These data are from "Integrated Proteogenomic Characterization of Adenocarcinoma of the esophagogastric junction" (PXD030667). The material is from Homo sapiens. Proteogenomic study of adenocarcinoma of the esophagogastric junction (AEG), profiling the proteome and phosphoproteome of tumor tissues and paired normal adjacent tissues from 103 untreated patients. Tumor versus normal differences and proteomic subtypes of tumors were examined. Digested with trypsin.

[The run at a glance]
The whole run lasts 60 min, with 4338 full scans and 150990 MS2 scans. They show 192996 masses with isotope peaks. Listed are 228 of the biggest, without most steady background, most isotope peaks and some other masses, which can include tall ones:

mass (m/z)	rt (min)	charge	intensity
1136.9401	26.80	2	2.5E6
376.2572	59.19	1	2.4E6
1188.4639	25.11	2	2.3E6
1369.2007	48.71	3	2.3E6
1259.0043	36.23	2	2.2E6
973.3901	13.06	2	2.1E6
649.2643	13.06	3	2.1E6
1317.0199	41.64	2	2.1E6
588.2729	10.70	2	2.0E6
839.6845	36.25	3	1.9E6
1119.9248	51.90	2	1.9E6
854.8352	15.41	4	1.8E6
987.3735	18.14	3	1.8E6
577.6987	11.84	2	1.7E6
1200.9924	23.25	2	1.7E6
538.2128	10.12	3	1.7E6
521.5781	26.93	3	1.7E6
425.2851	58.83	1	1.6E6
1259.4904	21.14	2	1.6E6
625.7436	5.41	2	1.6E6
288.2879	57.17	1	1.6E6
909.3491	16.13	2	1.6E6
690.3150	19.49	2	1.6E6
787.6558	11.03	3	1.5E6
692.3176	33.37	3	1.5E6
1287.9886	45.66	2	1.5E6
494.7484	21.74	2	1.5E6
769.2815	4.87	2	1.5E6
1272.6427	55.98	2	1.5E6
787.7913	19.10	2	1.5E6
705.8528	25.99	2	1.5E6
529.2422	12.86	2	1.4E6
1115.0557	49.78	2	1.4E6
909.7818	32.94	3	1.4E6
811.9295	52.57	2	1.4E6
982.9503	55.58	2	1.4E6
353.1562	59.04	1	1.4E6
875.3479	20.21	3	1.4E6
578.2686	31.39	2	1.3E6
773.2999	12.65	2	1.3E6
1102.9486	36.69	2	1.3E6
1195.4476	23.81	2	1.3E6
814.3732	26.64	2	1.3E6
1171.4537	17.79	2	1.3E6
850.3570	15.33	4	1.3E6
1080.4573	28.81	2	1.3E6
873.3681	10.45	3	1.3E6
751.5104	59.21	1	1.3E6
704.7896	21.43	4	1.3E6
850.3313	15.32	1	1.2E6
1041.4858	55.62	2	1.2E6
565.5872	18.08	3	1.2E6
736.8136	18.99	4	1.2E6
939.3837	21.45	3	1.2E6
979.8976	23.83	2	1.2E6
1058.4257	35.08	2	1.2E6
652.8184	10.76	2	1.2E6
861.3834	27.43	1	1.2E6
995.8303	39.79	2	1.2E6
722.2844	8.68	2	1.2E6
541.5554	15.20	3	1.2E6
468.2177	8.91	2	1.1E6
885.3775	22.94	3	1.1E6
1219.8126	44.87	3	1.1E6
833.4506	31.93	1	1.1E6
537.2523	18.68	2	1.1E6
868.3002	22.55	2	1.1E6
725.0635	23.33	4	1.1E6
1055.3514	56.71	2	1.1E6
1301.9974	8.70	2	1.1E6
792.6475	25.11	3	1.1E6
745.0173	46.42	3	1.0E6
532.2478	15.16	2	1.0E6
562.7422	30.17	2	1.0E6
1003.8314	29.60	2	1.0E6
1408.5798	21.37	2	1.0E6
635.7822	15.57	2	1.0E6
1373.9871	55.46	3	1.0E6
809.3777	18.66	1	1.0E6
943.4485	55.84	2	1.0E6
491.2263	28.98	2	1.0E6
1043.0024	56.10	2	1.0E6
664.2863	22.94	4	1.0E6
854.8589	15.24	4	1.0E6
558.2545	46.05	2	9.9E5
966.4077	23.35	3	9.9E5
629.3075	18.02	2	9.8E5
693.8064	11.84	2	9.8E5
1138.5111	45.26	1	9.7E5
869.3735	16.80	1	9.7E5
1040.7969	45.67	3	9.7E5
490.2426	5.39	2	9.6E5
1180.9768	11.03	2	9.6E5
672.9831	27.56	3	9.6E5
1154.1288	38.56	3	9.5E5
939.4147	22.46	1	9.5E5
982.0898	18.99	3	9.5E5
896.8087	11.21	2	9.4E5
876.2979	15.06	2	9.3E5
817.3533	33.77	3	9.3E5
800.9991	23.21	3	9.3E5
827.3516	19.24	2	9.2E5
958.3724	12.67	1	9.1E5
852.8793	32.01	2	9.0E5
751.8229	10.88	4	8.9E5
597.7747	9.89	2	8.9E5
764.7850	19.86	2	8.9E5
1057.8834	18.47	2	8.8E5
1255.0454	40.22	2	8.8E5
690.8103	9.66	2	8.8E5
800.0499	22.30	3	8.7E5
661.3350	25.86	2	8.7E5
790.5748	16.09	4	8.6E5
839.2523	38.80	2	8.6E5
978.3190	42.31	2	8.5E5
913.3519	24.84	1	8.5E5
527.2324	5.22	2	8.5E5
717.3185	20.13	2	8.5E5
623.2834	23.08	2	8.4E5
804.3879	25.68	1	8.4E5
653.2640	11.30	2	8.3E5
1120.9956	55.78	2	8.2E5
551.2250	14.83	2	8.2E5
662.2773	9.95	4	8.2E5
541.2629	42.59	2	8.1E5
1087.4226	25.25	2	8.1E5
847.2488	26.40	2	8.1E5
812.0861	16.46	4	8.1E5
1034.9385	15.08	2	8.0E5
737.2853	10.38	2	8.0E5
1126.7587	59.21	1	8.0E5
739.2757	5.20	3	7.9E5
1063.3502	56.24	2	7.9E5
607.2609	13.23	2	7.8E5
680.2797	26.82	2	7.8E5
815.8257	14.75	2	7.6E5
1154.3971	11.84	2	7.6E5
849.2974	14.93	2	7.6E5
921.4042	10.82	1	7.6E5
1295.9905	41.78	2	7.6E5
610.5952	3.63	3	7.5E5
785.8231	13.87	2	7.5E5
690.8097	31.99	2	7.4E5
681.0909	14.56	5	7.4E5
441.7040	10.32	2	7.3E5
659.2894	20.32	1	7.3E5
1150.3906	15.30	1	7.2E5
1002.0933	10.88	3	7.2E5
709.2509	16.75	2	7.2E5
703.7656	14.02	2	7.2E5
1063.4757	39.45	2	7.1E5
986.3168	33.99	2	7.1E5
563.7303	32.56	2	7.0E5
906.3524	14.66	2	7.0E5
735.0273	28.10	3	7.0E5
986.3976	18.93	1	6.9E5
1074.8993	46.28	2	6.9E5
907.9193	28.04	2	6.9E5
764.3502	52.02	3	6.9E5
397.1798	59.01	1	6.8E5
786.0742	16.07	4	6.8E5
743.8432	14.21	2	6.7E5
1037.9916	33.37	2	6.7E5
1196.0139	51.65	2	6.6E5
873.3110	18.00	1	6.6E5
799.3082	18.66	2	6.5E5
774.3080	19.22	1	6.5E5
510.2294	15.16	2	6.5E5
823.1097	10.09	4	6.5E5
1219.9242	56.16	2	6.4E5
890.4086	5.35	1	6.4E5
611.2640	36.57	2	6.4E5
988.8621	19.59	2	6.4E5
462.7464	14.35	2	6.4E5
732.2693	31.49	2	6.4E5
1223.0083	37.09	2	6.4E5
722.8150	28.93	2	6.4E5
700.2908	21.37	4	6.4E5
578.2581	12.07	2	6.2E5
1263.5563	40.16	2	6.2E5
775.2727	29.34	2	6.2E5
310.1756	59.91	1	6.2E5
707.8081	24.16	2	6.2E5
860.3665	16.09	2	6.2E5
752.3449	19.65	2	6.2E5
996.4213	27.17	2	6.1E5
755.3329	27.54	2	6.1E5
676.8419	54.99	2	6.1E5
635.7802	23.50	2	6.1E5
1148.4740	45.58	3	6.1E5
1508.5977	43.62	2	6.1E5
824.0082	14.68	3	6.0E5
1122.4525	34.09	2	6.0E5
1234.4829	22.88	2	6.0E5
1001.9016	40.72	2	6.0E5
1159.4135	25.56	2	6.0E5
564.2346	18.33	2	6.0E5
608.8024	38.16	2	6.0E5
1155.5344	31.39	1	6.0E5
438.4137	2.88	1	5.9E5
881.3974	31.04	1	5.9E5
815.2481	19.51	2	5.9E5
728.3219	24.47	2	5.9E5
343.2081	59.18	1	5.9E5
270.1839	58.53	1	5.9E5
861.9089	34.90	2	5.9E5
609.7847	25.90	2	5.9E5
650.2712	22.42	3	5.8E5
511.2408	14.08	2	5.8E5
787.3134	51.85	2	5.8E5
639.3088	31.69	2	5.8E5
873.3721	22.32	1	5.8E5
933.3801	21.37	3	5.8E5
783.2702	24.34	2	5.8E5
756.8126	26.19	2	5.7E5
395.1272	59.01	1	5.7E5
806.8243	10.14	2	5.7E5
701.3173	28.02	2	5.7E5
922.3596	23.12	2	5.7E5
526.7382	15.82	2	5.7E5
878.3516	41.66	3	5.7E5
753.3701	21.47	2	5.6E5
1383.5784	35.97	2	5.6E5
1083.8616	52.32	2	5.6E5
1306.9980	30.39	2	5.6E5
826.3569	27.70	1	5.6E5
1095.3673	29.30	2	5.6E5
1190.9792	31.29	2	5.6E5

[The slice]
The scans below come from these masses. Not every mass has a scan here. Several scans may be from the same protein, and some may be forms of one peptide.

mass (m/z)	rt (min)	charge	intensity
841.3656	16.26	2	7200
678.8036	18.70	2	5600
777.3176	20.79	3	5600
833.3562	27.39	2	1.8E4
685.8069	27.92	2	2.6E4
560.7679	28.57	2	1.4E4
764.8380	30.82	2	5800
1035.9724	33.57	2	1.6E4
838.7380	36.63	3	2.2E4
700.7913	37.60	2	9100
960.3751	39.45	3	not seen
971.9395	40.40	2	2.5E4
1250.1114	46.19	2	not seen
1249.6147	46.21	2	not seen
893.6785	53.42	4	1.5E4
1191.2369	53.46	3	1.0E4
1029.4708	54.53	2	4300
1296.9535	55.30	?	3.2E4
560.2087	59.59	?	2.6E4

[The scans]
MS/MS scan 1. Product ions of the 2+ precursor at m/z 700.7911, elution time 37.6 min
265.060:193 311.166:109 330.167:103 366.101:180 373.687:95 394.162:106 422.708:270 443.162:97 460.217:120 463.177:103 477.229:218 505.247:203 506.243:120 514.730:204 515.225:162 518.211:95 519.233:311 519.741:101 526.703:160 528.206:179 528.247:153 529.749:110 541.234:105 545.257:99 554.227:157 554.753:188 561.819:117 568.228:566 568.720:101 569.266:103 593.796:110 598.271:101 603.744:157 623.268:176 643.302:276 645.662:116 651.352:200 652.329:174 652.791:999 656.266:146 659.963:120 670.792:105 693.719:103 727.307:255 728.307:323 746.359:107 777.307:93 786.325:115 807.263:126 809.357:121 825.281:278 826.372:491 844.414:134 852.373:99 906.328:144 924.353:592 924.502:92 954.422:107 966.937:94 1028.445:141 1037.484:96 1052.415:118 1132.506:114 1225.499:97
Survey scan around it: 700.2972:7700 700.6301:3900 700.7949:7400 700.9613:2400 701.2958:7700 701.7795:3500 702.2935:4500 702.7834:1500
Suggested sequence: S(ph)PTMEQAVQTASA, 0.95
From: Protein LSM14 homolog A (LSM14A, Q8ND56)
Peak labels: 477.229 [y5], 265.060 [b2], 366.101 [b3], 825.281 [b7], 924.353 [b8], 1052.415 [b9], 528.206 [b5-H3PO4], 656.266 [b6-H3PO4], 727.307 [b7-H3PO4], 807.263 [b7-H2O], 826.372 [b8-H3PO4], 906.328 [b8-H2O], 954.422 [b9-H3PO4]

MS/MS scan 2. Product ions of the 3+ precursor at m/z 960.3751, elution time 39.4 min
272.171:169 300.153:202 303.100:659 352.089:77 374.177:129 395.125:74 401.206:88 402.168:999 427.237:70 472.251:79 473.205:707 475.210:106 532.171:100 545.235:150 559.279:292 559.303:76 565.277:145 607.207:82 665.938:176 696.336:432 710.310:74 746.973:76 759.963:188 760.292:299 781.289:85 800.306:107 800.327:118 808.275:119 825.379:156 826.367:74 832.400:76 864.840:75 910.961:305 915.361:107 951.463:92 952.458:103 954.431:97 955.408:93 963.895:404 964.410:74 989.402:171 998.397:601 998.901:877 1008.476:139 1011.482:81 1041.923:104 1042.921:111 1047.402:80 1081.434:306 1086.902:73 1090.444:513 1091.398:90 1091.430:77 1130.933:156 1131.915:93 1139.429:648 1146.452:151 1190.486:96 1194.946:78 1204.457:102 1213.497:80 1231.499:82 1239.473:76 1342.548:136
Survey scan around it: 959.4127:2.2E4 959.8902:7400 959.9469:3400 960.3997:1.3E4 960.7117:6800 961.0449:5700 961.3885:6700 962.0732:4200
Suggested sequence: not identified

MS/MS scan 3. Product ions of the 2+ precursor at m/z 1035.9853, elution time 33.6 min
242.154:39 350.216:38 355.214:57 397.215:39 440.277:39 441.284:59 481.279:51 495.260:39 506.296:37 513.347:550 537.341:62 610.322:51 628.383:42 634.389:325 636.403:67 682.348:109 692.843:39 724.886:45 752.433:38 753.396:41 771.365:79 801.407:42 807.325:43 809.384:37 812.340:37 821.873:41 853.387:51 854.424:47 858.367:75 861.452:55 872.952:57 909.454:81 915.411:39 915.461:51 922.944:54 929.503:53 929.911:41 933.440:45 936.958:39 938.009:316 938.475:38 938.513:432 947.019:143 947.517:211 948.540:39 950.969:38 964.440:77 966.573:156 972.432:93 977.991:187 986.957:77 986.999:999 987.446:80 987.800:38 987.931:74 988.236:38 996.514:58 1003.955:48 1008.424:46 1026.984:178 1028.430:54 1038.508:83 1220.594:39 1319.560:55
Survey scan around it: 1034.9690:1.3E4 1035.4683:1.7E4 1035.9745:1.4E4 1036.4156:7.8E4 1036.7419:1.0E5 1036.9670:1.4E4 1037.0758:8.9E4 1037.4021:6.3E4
Suggested sequence: T(ph)QLSQGRSS(ph)PQLDPLRK, 0.60; alternatively TQLS(ph)QGRSS(ph)PQLDPLRK, 0.15; alternatively T(ph)QLSQGRS(ph)SPQLDPLRK, 0.10
The peaks do not settle the modification site.
From: Protein LSM14 homolog A (LSM14A, Q8ND56)
Peak labels (best match): 513.347 [y4], 628.383 [y5], 966.573 [y8], 1220.594 [y10], 872.952 [y15-NH3++], 936.958 [y16-NH3++], 753.396 [b7-H3PO4], 986.999 [p-H3PO4++], 1026.984 [p-H2O++]

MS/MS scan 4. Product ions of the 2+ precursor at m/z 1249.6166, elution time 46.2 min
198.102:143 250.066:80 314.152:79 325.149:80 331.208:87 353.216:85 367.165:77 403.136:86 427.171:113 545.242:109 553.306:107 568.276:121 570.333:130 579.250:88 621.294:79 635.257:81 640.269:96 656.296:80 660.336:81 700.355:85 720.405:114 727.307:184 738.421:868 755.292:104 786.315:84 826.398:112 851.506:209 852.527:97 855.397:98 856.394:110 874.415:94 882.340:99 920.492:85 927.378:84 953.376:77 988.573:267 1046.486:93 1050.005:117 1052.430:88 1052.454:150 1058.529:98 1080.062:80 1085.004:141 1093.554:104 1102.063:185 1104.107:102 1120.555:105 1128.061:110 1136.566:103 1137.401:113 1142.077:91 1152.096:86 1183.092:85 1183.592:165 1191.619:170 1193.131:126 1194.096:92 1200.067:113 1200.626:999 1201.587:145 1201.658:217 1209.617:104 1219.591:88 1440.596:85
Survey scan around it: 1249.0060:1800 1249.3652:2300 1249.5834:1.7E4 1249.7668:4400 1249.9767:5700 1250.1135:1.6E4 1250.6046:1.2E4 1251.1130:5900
Suggested sequence: KS(ph)PTMEQAVQTASAHLPAPAAVGR, 0.98
From: Protein LSM14 homolog A (LSM14A, Q8ND56)
Peak labels: 331.208 [y3], 570.333 [y6], 738.421 [y8], 851.506 [y9], 988.573 [y10], 1102.063 [y22++], 882.340 [b7], 953.376 [b8], 1052.454 [b9], 553.306 [y6-NH3], 1093.554 [y22-NH3++], 1136.566 [y23-H3PO4++], 855.397 [b8-H3PO4], 1200.626 [p-H3PO4++]

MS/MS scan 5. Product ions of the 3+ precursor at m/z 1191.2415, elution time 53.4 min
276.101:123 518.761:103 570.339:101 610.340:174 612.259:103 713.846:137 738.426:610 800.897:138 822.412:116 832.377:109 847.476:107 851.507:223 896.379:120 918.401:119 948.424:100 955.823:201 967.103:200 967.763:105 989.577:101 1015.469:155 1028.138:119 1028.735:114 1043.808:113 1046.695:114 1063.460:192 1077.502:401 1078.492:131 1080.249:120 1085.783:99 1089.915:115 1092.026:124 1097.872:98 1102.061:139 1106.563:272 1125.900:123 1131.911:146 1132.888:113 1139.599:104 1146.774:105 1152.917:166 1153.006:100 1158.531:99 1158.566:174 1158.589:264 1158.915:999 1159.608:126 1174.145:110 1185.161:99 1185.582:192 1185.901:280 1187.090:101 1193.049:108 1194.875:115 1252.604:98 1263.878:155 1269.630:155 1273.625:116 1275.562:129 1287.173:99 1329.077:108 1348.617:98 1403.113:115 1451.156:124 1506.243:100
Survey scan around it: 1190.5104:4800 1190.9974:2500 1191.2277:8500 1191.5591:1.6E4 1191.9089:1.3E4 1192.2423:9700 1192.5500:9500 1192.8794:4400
Suggested sequence: S(ph)SPQLDPLRKS(ph)PTMEQAVQTASAHLPAPAAVGR, 0.40; alternatively S(ph)S(ph)PQLDPLRKSPTMEQAVQTASAHLPAPAAVGR, 0.25; alternatively SS(ph)PQLDPLRKS(ph)PTMEQAVQTASAHLPAPAAVGR, 0.20
The peaks do not settle the modification site.
From: Protein LSM14 homolog A (LSM14A, Q8ND56)
Peak labels (best match): 570.339 [y6], 738.426 [y8], 851.507 [y9], 1102.061 [y22++], 1185.582 [y23++], 1106.563 [y31+++], 918.401 [b8], 1063.460 [b18++], 800.897 [b14-H3PO4++], 1158.589 [p-H3PO4+++], 1158.915 [p-H3PO4+++ isotope]

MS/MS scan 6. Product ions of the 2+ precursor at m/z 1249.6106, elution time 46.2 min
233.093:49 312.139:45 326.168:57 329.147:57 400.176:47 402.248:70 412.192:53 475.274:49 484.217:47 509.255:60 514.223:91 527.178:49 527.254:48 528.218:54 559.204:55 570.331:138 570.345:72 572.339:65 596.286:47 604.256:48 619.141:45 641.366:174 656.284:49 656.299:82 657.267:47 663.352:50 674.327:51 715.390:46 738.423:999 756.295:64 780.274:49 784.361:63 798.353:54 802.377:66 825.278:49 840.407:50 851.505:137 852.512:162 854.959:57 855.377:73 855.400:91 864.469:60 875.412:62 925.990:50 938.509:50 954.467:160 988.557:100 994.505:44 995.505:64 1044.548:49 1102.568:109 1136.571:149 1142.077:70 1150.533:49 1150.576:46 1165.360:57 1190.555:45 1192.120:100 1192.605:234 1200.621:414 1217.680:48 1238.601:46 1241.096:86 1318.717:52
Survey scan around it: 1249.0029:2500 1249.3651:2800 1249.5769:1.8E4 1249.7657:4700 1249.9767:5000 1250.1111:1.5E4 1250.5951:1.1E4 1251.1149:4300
Same precursor as scan 4 and at about the same time. Recurring here: scan 4's y6, y8, y9 and y10.
Suggested sequence: KS(ph)PTMEQAVQTASAHLPAPAAVGR, 0.80; alternatively KSPT(ph)MEQAVQTASAHLPAPAAVGR, 0.15
The peaks do not settle the modification site.
From: Protein LSM14 homolog A (LSM14A, Q8ND56)
Peak labels (best match): 402.248 [y4], 570.331 [y6], 641.366 [y7], 738.423 [y8], 851.505 [y9], 988.557 [y10], 1217.680 [y13], 1318.717 [y14], 715.390 [y15-NH3++], 864.469 [y18-NH3++], 994.505 [y20-NH3++], 1044.548 [y21-H2O++], 1136.571 [y23-H3PO4++], 656.299 [b6-H3PO4], 784.361 [b7-H3PO4], 855.400 [b8-H3PO4], 954.467 [b9-H3PO4], 1200.621 [p-H3PO4++], 1241.096 [p-NH3++], 233.093 [int(TM)], 329.147 [int(EQA)]

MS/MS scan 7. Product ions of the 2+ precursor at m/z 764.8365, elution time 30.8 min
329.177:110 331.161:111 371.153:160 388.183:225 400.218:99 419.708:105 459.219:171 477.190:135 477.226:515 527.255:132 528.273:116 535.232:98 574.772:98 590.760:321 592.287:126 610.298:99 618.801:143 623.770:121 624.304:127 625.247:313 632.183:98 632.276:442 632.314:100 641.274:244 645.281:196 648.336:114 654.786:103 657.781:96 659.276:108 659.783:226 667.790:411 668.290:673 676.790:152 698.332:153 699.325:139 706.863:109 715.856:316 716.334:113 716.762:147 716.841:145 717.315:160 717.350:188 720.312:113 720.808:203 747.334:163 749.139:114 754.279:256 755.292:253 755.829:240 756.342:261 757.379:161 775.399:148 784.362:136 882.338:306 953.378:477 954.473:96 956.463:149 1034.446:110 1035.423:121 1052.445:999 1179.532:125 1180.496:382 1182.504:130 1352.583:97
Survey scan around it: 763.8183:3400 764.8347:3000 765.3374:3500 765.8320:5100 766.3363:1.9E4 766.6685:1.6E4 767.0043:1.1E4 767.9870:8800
Compared with scan 1, the neutral mass is about 128.09 Da heavier. The peaks in common include scan 1's y5. Moved by the same mass: scan 1's b7 to 953.378 (b8 here), b8 to 1052.445 (b9 here), b9 to 1180.496 (b10 here).
Suggested sequence: KS(ph)PTMEQAVQTASA, 0.85; alternatively KSPT(ph)MEQAVQTASA, 0.10
The peaks do not settle the modification site.
From: Protein LSM14 homolog A (LSM14A, Q8ND56)
Peak labels (best match): 477.226 [y5], 775.399 [y8], 625.247 [b5], 754.279 [b6], 882.338 [b7], 953.378 [b8], 477.190 [b8++], 1052.445 [b9], 1180.496 [b10], 590.760 [b10++], 641.274 [b11++], 1352.583 [b12], 676.790 [b12++], 720.312 [b13++], 331.161 [y4-H2O], 459.219 [y5-H2O], 757.379 [y8-H2O], 527.255 [b5-H3PO4], 784.362 [b7-H3PO4], 954.473 [b9-H3PO4], 1034.446 [b9-H2O], 1035.423 [b9-NH3], 592.287 [b11-H3PO4++], 632.276 [b11-H2O++], 667.790 [b12-H2O++], 668.290 [b12-NH3++], 715.856 [p-H3PO4++], 755.829 [p-H2O++], 388.183 [int(QTAS)], 400.218 [int(AVQT)]

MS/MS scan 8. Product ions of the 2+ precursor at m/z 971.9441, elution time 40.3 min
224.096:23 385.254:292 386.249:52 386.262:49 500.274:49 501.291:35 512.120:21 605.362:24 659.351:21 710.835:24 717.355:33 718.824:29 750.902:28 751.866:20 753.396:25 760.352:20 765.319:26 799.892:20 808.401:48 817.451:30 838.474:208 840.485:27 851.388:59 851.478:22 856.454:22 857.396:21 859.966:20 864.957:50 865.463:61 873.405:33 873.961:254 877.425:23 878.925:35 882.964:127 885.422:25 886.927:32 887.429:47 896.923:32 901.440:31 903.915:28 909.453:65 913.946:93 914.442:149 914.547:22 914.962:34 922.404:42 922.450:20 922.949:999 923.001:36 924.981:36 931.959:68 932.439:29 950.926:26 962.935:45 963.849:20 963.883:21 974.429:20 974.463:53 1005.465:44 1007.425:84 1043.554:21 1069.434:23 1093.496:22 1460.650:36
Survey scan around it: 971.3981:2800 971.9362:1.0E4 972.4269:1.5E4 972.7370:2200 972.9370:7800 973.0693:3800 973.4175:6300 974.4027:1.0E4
Suggested sequence: TQLS(ph)QGRSS(ph)PQLDPLR, 0.90
From: Protein LSM14 homolog A (LSM14A, Q8ND56)
Peak labels: 385.254 [y3], 500.274 [y4], 838.474 [y7], 1005.465 [y8], 717.355 [y12++], 857.396 [y14++], 851.388 [b7], 751.866 [y13-H3PO4++], 808.401 [y14-H3PO4++], 753.396 [b7-H3PO4], 1007.425 [b9-H3PO4], 1460.650 [b13-H3PO4], 922.949 [p-H3PO4++], 962.935 [p-H2O++]

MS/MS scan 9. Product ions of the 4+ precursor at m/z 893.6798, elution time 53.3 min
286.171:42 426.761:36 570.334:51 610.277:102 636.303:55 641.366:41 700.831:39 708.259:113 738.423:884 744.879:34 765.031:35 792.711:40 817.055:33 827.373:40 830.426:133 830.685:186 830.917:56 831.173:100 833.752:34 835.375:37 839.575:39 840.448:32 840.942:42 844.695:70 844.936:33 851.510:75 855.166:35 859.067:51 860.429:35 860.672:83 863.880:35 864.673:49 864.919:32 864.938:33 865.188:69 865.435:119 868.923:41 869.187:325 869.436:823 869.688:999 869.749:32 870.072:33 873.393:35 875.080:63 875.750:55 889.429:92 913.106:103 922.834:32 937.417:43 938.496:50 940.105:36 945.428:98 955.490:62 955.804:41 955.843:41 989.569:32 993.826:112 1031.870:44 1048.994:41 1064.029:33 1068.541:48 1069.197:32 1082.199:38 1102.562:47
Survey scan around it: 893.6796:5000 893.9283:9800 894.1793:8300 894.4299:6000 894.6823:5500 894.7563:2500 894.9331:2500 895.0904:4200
Suggested sequence: S(ph)SPQLDPLRKS(ph)PTMEQAVQTASAHLPAPAAVGR, 0.20; alternatively SS(ph)PQLDPLRKS(ph)PTMEQAVQTASAHLPAPAAVGR, 0.20; alternatively S(ph)SPQLDPLRKSPTMEQAVQTAS(ph)AHLPAPAAVGR, 0.05; alternatively SS(ph)PQLDPLRKSPTMEQAVQTAS(ph)AHLPAPAAVGR, 0.05
The peaks do not settle the modification site.
From: Protein LSM14 homolog A (LSM14A, Q8ND56), if the peptide is right
Peak labels (best match): 570.334 [y6], 641.366 [y7], 738.423 [y8], 851.510 [y9], 955.490 [y27+++], 993.826 [y28+++], 708.259 [b6], 945.428 [b25+++], 610.277 [b6-H3PO4], 636.303 [b11-H3PO4++], 869.187 [p-H3PO4++++], 889.429 [p-NH3++++], 869.436 [p-H3PO4++++ isotope], 869.688 [p-H3PO4++++ 2nd isotope]

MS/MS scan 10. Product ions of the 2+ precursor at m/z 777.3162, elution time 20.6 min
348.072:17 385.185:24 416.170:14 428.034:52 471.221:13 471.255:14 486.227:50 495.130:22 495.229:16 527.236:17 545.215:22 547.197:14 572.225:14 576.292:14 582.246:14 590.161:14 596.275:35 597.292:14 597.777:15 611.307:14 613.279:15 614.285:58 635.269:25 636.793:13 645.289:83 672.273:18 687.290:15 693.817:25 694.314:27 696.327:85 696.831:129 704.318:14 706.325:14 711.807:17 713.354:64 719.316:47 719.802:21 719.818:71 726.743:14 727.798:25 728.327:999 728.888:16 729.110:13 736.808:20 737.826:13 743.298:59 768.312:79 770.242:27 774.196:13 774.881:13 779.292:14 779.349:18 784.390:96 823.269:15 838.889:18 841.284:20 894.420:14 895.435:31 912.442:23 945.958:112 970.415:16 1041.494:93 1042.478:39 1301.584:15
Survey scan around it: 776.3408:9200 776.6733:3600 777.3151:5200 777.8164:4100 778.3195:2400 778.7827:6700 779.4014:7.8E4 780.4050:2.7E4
Suggested sequence: S(ph)PTM(ox)EQAVQTASAH, 0.99
From: Protein LSM14 homolog A (LSM14A, Q8ND56)
Peak labels: 385.185 [y4], 486.227 [y5], 614.285 [y6], 713.354 [y7], 784.390 [y8], 912.442 [y9], 1041.494 [y10], 645.289 [y12++], 693.817 [y13++], 770.242 [b6], 841.284 [b7], 596.275 [y6-H2O], 696.327 [y7-NH3], 895.435 [y9-NH3], 495.130 [b4-H2O], 672.273 [b6-H3PO4], 743.298 [b7-H3PO4], 823.269 [b7-H2O], 970.415 [b9-H3PO4], 728.327 [p-H3PO4++], 768.312 [p-H2O++], 694.314 [y13++ isotope]

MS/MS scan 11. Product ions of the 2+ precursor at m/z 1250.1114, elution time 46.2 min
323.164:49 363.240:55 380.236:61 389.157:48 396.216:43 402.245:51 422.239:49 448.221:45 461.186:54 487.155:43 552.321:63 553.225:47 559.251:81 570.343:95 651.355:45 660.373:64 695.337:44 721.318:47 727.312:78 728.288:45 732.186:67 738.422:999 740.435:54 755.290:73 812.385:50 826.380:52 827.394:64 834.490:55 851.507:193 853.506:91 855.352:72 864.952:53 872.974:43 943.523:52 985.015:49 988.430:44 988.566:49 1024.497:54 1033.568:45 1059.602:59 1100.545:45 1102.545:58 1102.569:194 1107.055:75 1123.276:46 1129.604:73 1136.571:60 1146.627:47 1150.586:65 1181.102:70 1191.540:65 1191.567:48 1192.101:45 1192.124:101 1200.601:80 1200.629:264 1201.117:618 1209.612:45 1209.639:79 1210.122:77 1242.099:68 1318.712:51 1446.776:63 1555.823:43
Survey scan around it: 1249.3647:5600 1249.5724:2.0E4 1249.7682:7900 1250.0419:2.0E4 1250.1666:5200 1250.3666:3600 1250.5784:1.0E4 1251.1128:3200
Suggested sequence: KS(ph)PTMEQAVQTASAHLPAPAAVGR picked at isotope +1, 0.75; alternatively KSPT(ph)MEQAVQTASAHLPAPAAVGR picked at isotope +1, 0.15
The peaks do not settle the modification site.
From: Protein LSM14 homolog A (LSM14A, Q8ND56)
Peak labels (best match): 402.245 [y4], 738.422 [y8], 851.507 [y9], 988.566 [y10], 1059.602 [y11], 1146.627 [y12], 1318.712 [y14], 1446.776 [y15], 872.974 [y18++], 1129.604 [y12-NH3], 651.355 [y14-NH3++], 1136.571 [y23-H3PO4++], 1200.629 [p-H3PO4++]

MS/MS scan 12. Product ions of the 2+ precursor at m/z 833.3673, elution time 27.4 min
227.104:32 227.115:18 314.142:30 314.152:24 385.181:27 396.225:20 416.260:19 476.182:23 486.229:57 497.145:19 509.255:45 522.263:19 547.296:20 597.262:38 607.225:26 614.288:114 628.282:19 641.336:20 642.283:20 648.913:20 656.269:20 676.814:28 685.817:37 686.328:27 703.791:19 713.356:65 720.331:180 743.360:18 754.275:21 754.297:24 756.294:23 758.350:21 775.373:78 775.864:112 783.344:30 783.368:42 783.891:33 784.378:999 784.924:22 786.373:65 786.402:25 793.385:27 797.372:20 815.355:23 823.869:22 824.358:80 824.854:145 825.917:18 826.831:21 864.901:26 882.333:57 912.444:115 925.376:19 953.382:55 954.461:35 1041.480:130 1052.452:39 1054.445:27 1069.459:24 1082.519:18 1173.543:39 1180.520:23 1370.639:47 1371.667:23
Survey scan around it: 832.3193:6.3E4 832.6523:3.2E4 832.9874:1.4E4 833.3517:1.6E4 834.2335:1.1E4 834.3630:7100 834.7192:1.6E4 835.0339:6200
Relative to scan 7, the neutral mass is about 137.06 Da heavier. Shared peaks include that scan's b6, b7, b8, b9 and b10. Shifted by that mass: that scan's y5 to 614.288 (y6 here), y8 to 912.444 (y9 here).
Suggested sequence: KS(ph)PTMEQAVQTASAH, 0.98
From: Protein LSM14 homolog A (LSM14A, Q8ND56)
Peak labels: 227.115 [y2], 314.142 [y3], 385.181 [y4], 486.229 [y5], 614.288 [y6], 713.356 [y7], 912.444 [y9], 1041.480 [y10], 1370.639 [y13], 685.817 [y13++], 754.275 [b6], 882.333 [b7], 953.382 [b8], 1052.452 [b9], 1180.520 [b10], 597.262 [y6-NH3], 628.282 [y12-H2O++], 676.814 [y13-H2O++], 720.331 [y14-H3PO4++], 396.225 [b4-H3PO4], 476.182 [b4-H2O], 607.225 [b5-H2O], 954.461 [b9-H3PO4], 1082.519 [b10-H3PO4], 925.376 [a8], 784.378 [p-H3PO4++], 824.358 [p-H2O++], 824.854 [p-NH3++], 497.145 [int(S(ph)PTM)]

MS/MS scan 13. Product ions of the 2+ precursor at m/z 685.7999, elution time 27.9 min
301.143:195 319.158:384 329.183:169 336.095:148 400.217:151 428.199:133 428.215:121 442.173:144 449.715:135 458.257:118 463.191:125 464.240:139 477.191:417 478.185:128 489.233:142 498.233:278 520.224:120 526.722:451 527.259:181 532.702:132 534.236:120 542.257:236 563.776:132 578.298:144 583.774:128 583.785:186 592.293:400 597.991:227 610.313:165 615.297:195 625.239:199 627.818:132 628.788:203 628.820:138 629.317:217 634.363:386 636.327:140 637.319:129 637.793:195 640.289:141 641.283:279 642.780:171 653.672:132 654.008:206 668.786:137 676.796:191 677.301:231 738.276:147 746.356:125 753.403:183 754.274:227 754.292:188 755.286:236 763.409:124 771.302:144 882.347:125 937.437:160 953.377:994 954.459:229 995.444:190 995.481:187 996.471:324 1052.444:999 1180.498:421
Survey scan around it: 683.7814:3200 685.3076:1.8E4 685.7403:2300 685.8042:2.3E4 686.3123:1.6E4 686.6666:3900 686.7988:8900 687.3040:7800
Relative to scan 7, the neutral mass is about 158.07 Da lighter. The peaks in common include that scan's b5, b6, b7, b8, b8++, b9, b10 and b11++. Moved by the same mass: scan 7's y5 to 319.158 (y3 here).
Suggested sequence: KS(ph)PTMEQAVQTA, 0.90; alternatively KSPT(ph)MEQAVQTA, 0.10
The peaks do not settle the modification site.
From: Protein LSM14 homolog A (LSM14A, Q8ND56)
Peak labels (best match): 319.158 [y3], 746.356 [y7], 625.239 [b5], 754.292 [b6], 882.347 [b7], 953.377 [b8], 477.191 [b8++], 1052.444 [b9], 526.722 [b9++], 1180.498 [b10], 641.283 [b11++], 400.217 [y4-H2O], 527.259 [b5-H3PO4], 428.199 [b8-H3PO4++], 954.459 [b9-H3PO4], 592.293 [b11-H3PO4++], 676.796 [p-H2O++], 677.301 [p-NH3++], 428.215 [int(EQAV)]

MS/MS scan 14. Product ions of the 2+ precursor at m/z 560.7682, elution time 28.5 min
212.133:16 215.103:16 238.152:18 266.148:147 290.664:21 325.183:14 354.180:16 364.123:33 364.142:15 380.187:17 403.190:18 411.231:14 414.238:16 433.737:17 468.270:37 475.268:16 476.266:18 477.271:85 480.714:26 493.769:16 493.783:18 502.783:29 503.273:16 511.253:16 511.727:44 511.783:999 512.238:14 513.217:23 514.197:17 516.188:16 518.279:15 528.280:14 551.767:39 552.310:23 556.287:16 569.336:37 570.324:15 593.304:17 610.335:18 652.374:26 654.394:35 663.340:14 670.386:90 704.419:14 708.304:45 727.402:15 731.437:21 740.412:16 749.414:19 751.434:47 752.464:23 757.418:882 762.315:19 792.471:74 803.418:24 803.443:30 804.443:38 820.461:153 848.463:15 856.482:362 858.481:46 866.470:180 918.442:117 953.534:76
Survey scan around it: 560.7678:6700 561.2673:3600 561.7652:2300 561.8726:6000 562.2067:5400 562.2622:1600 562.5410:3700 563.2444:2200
Suggested sequence: S(ph)PVSTRPLPS, 0.99
From: Protein LSM14 homolog A (LSM14A, Q8ND56)
Peak labels: 569.336 [y5], 670.386 [y6], 757.418 [y7], 856.482 [y8], 953.534 [y9], 477.271 [y9++], 364.123 [b3], 708.304 [b6], 918.442 [b8], 552.310 [y5-NH3], 652.374 [y6-H2O], 468.270 [y9-H2O++], 266.148 [b3-H3PO4], 610.335 [b6-H3PO4], 820.461 [b8-H3PO4], 511.783 [p-H3PO4++], 551.767 [p-H2O++]

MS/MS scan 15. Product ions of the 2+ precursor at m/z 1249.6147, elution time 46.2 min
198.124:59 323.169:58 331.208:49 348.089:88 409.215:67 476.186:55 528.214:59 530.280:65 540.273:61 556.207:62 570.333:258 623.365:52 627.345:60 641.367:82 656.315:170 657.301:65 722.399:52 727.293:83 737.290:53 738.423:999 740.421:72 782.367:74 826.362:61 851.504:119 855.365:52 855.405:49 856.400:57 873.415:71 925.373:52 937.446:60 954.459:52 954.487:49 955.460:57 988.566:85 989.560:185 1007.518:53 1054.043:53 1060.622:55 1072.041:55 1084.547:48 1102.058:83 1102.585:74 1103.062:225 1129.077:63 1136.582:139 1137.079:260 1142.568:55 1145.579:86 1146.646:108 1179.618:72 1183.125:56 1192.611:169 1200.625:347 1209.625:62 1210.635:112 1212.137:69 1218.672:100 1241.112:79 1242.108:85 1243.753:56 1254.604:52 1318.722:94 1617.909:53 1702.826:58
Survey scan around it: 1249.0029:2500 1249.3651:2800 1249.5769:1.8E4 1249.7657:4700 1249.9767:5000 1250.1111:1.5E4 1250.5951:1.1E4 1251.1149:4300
The same precursor as scan 4 and at about the same time. Recurring here: that scan's y3, y6, y8, y9, y10 and y22++.
Suggested sequence: KS(ph)PTMEQAVQTASAHLPAPAAVGR, 0.98
From: Protein LSM14 homolog A (LSM14A, Q8ND56)
Peak labels: 331.208 [y3], 570.333 [y6], 641.367 [y7], 738.423 [y8], 851.504 [y9], 988.566 [y10], 1146.646 [y12], 1318.722 [y14], 1102.058 [y22++], 1136.582 [y23-H3PO4++], 198.124 [b2-H3PO4], 476.186 [b4-H2O], 656.315 [b6-H3PO4], 855.405 [b8-H3PO4], 954.459 [b9-H3PO4], 1254.604 [b12-H3PO4], 1200.625 [p-H3PO4++], 1241.112 [p-NH3++], 409.215 [int(SAHL)], 955.460 [b9-H3PO4 isotope], 1137.079 [y23-H3PO4++ isotope]

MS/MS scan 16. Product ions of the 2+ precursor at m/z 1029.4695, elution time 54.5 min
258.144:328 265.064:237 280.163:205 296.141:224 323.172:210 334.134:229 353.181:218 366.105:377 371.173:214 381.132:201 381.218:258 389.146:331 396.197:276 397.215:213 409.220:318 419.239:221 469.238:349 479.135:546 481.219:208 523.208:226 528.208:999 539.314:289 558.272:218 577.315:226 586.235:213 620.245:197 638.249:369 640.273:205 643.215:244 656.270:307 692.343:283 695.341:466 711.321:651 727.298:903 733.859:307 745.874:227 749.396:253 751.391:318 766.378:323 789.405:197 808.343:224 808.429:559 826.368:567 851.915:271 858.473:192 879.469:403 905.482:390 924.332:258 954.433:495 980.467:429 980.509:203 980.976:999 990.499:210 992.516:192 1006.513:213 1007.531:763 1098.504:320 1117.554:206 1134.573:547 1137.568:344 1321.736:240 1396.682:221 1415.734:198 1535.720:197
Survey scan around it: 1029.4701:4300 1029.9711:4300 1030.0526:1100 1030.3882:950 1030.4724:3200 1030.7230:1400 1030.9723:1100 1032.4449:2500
Suggested sequence: S(ph)PTMEQAVQTASAHLPAPAA, 0.90
From: Protein LSM14 homolog A (LSM14A, Q8ND56)
Peak labels: 258.144 [y3], 539.314 [y6], 905.482 [y10], 1006.513 [y11], 1134.573 [y12], 366.105 [b3], 924.332 [b8], 1117.554 [y12-NH3], 1415.734 [y15-NH3], 479.135 [b4-H2O], 528.208 [b5-H3PO4], 656.270 [b6-H3PO4], 727.298 [b7-H3PO4], 826.368 [b8-H3PO4], 954.433 [b9-H3PO4], 711.321 [b14-H3PO4++], 808.343 [b15-NH3++], 851.915 [b17-H3PO4++], 980.467 [p-H3PO4++], 389.146 [int(MEQ)], 409.220 [int(SAHL)], 419.239 [int(AHLP)], 980.976 [p-H3PO4++ isotope]

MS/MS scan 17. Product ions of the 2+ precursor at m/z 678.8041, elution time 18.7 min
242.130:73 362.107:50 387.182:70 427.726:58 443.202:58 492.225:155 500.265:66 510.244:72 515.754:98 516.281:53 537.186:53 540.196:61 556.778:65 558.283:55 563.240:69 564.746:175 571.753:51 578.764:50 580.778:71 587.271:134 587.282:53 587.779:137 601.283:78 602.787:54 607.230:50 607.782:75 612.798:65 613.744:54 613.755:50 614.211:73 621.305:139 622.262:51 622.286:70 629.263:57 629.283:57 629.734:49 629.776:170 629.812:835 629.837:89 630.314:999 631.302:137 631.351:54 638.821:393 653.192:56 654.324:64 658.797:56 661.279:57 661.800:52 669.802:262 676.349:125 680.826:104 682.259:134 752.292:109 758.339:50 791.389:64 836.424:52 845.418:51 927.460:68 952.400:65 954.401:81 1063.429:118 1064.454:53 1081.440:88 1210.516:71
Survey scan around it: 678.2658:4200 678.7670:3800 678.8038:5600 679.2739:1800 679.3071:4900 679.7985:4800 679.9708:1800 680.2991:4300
Suggested sequence: IDRT(ph)DAISEEK, 0.99
From: Small COPII coat GTPase SAR1A (SAR1A, Q9NR31)
Peak labels: 492.225 [y4], 676.349 [y6], 791.389 [y7], 564.746 [y9++], 622.262 [y10++], 752.292 [b6], 952.400 [b8], 1081.440 [b9], 1210.516 [b10], 387.182 [y3-H2O], 515.754 [y9-H3PO4++], 613.755 [y10-NH3++], 654.324 [b6-H3PO4], 427.726 [b8-H3PO4++], 1063.429 [b9-H2O], 629.812 [p-H3PO4++], 669.802 [p-H2O++], 630.314 [p-H3PO4++ isotope]

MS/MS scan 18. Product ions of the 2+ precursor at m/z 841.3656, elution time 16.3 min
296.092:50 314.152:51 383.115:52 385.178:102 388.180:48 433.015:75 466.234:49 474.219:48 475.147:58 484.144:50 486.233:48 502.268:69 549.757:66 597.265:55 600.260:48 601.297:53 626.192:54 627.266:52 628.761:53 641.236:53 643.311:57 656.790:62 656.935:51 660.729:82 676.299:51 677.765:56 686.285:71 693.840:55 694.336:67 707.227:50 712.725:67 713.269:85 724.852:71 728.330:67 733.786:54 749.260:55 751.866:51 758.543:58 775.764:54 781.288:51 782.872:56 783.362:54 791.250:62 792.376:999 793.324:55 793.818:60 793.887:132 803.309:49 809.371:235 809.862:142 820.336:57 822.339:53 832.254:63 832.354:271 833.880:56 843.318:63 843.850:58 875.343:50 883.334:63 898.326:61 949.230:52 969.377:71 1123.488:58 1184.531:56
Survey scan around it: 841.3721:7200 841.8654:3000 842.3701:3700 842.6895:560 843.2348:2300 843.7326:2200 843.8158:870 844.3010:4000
Against scan 12, the neutral mass is about 16.00 Da heavier. Recurring here: scan 12's y4 and y5. Shifted by that mass: scan 12's b7 to 898.326, b8 to 969.377.
Suggested sequence: KS(ph)PTM(ox)EQAVQTASAH, 0.70; alternatively KSPT(ph)M(ox)EQAVQTASAH, 0.05
The peaks do not settle the modification site.
From: Protein LSM14 homolog A (LSM14A, Q8ND56), if the peptide is right
Peak labels (best match): 314.152 [y3], 385.178 [y4], 486.233 [y5], 641.236 [b5], 898.326 [b7], 969.377 [b8], 597.265 [y6-NH3], 728.330 [y14-H3PO4++], 549.757 [b10-H3PO4++], 792.376 [p-H3PO4++], 809.371 [p-CH4SO++], 832.354 [p-H2O++], 388.180 [int(QTAS)]

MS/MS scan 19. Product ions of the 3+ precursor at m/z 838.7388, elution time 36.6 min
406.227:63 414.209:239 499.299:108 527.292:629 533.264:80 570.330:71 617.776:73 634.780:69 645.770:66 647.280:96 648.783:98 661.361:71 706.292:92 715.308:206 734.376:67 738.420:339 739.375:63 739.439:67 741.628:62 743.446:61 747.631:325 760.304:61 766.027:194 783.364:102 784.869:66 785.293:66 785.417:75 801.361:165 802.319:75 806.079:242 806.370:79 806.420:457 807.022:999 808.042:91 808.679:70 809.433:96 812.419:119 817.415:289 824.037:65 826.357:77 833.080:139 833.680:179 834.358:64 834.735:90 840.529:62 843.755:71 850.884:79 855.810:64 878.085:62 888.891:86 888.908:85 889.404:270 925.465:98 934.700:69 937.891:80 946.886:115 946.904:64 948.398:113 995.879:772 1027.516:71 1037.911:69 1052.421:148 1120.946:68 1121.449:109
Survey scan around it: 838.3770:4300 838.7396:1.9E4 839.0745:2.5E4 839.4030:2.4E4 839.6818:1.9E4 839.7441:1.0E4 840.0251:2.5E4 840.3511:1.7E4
Suggested sequence: KSPTM(ox)EQAVQTAS(ph)AHLPAPAAVGR, 0.50; alternatively KSPTM(ox)EQAVQT(ph)ASAHLPAPAAVGR, 0.10
The peaks do not settle the modification site.
From: Protein LSM14 homolog A (LSM14A, Q8ND56), if the peptide is right
Peak labels (best match): 570.330 [y6], 738.420 [y8], 889.404 [b8], 888.908 [b16++], 801.361 [b7-NH3], 783.364 [b15-H3PO4++], 806.079 [p-H3PO4+++], 817.415 [p-CH4SO+++], 833.080 [p-NH3+++], 806.420 [p-H3PO4+++ isotope]

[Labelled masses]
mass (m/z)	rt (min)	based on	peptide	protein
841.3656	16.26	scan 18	KS(ph)PTM(ox)EQAVQTASAH (uncertain)	LSM14A, if the peptide is right
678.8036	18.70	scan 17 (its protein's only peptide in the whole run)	IDRT(ph)DAISEEK	SAR1A (rests on one peptide)
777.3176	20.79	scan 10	S(ph)PTM(ox)EQAVQTASAH	LSM14A
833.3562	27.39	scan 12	KS(ph)PTMEQAVQTASAH	LSM14A
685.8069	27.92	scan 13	KS(ph)PTMEQAVQTA (site uncertain)	LSM14A
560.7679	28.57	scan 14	S(ph)PVSTRPLPS	LSM14A
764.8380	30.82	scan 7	KS(ph)PTMEQAVQTASA (site uncertain)	LSM14A
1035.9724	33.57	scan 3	T(ph)QLSQGRSS(ph)PQLDPLRK (site uncertain)	LSM14A
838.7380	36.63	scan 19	KSPTM(ox)EQAVQTAS(ph)AHLPAPAAVGR (only a guess)	LSM14A, if the peptide is right
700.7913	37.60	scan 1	S(ph)PTMEQAVQTASA	LSM14A
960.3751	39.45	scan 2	no label	-
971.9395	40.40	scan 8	TQLS(ph)QGRSS(ph)PQLDPLR	LSM14A
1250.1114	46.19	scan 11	KS(ph)PTMEQAVQTASAHLPAPAAVGR picked at isotope +1 (site uncertain)	LSM14A
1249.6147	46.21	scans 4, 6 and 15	KS(ph)PTMEQAVQTASAHLPAPAAVGR	LSM14A
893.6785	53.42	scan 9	S(ph)SPQLDPLRKS(ph)PTMEQAVQTASAHLPAPAAVGR (only a guess)	LSM14A, if the peptide is right
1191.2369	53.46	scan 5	S(ph)SPQLDPLRKS(ph)PTMEQAVQTASAHLPAPAAVGR (site uncertain)	LSM14A
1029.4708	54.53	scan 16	S(ph)PTMEQAVQTASAHLPAPAA	LSM14A
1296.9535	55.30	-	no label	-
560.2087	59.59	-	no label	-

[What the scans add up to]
- Scans 1, 3, 4, 5, 6, 7, 8, 10, 11, 12, 13, 14, 15 and 16: 11 peptides of Protein LSM14 homolog A (LSM14A, Q8ND56). These scans cover residues 175-214 and 216-225 of its 463 residues. Scans 9, 18 and 19 may belong here too.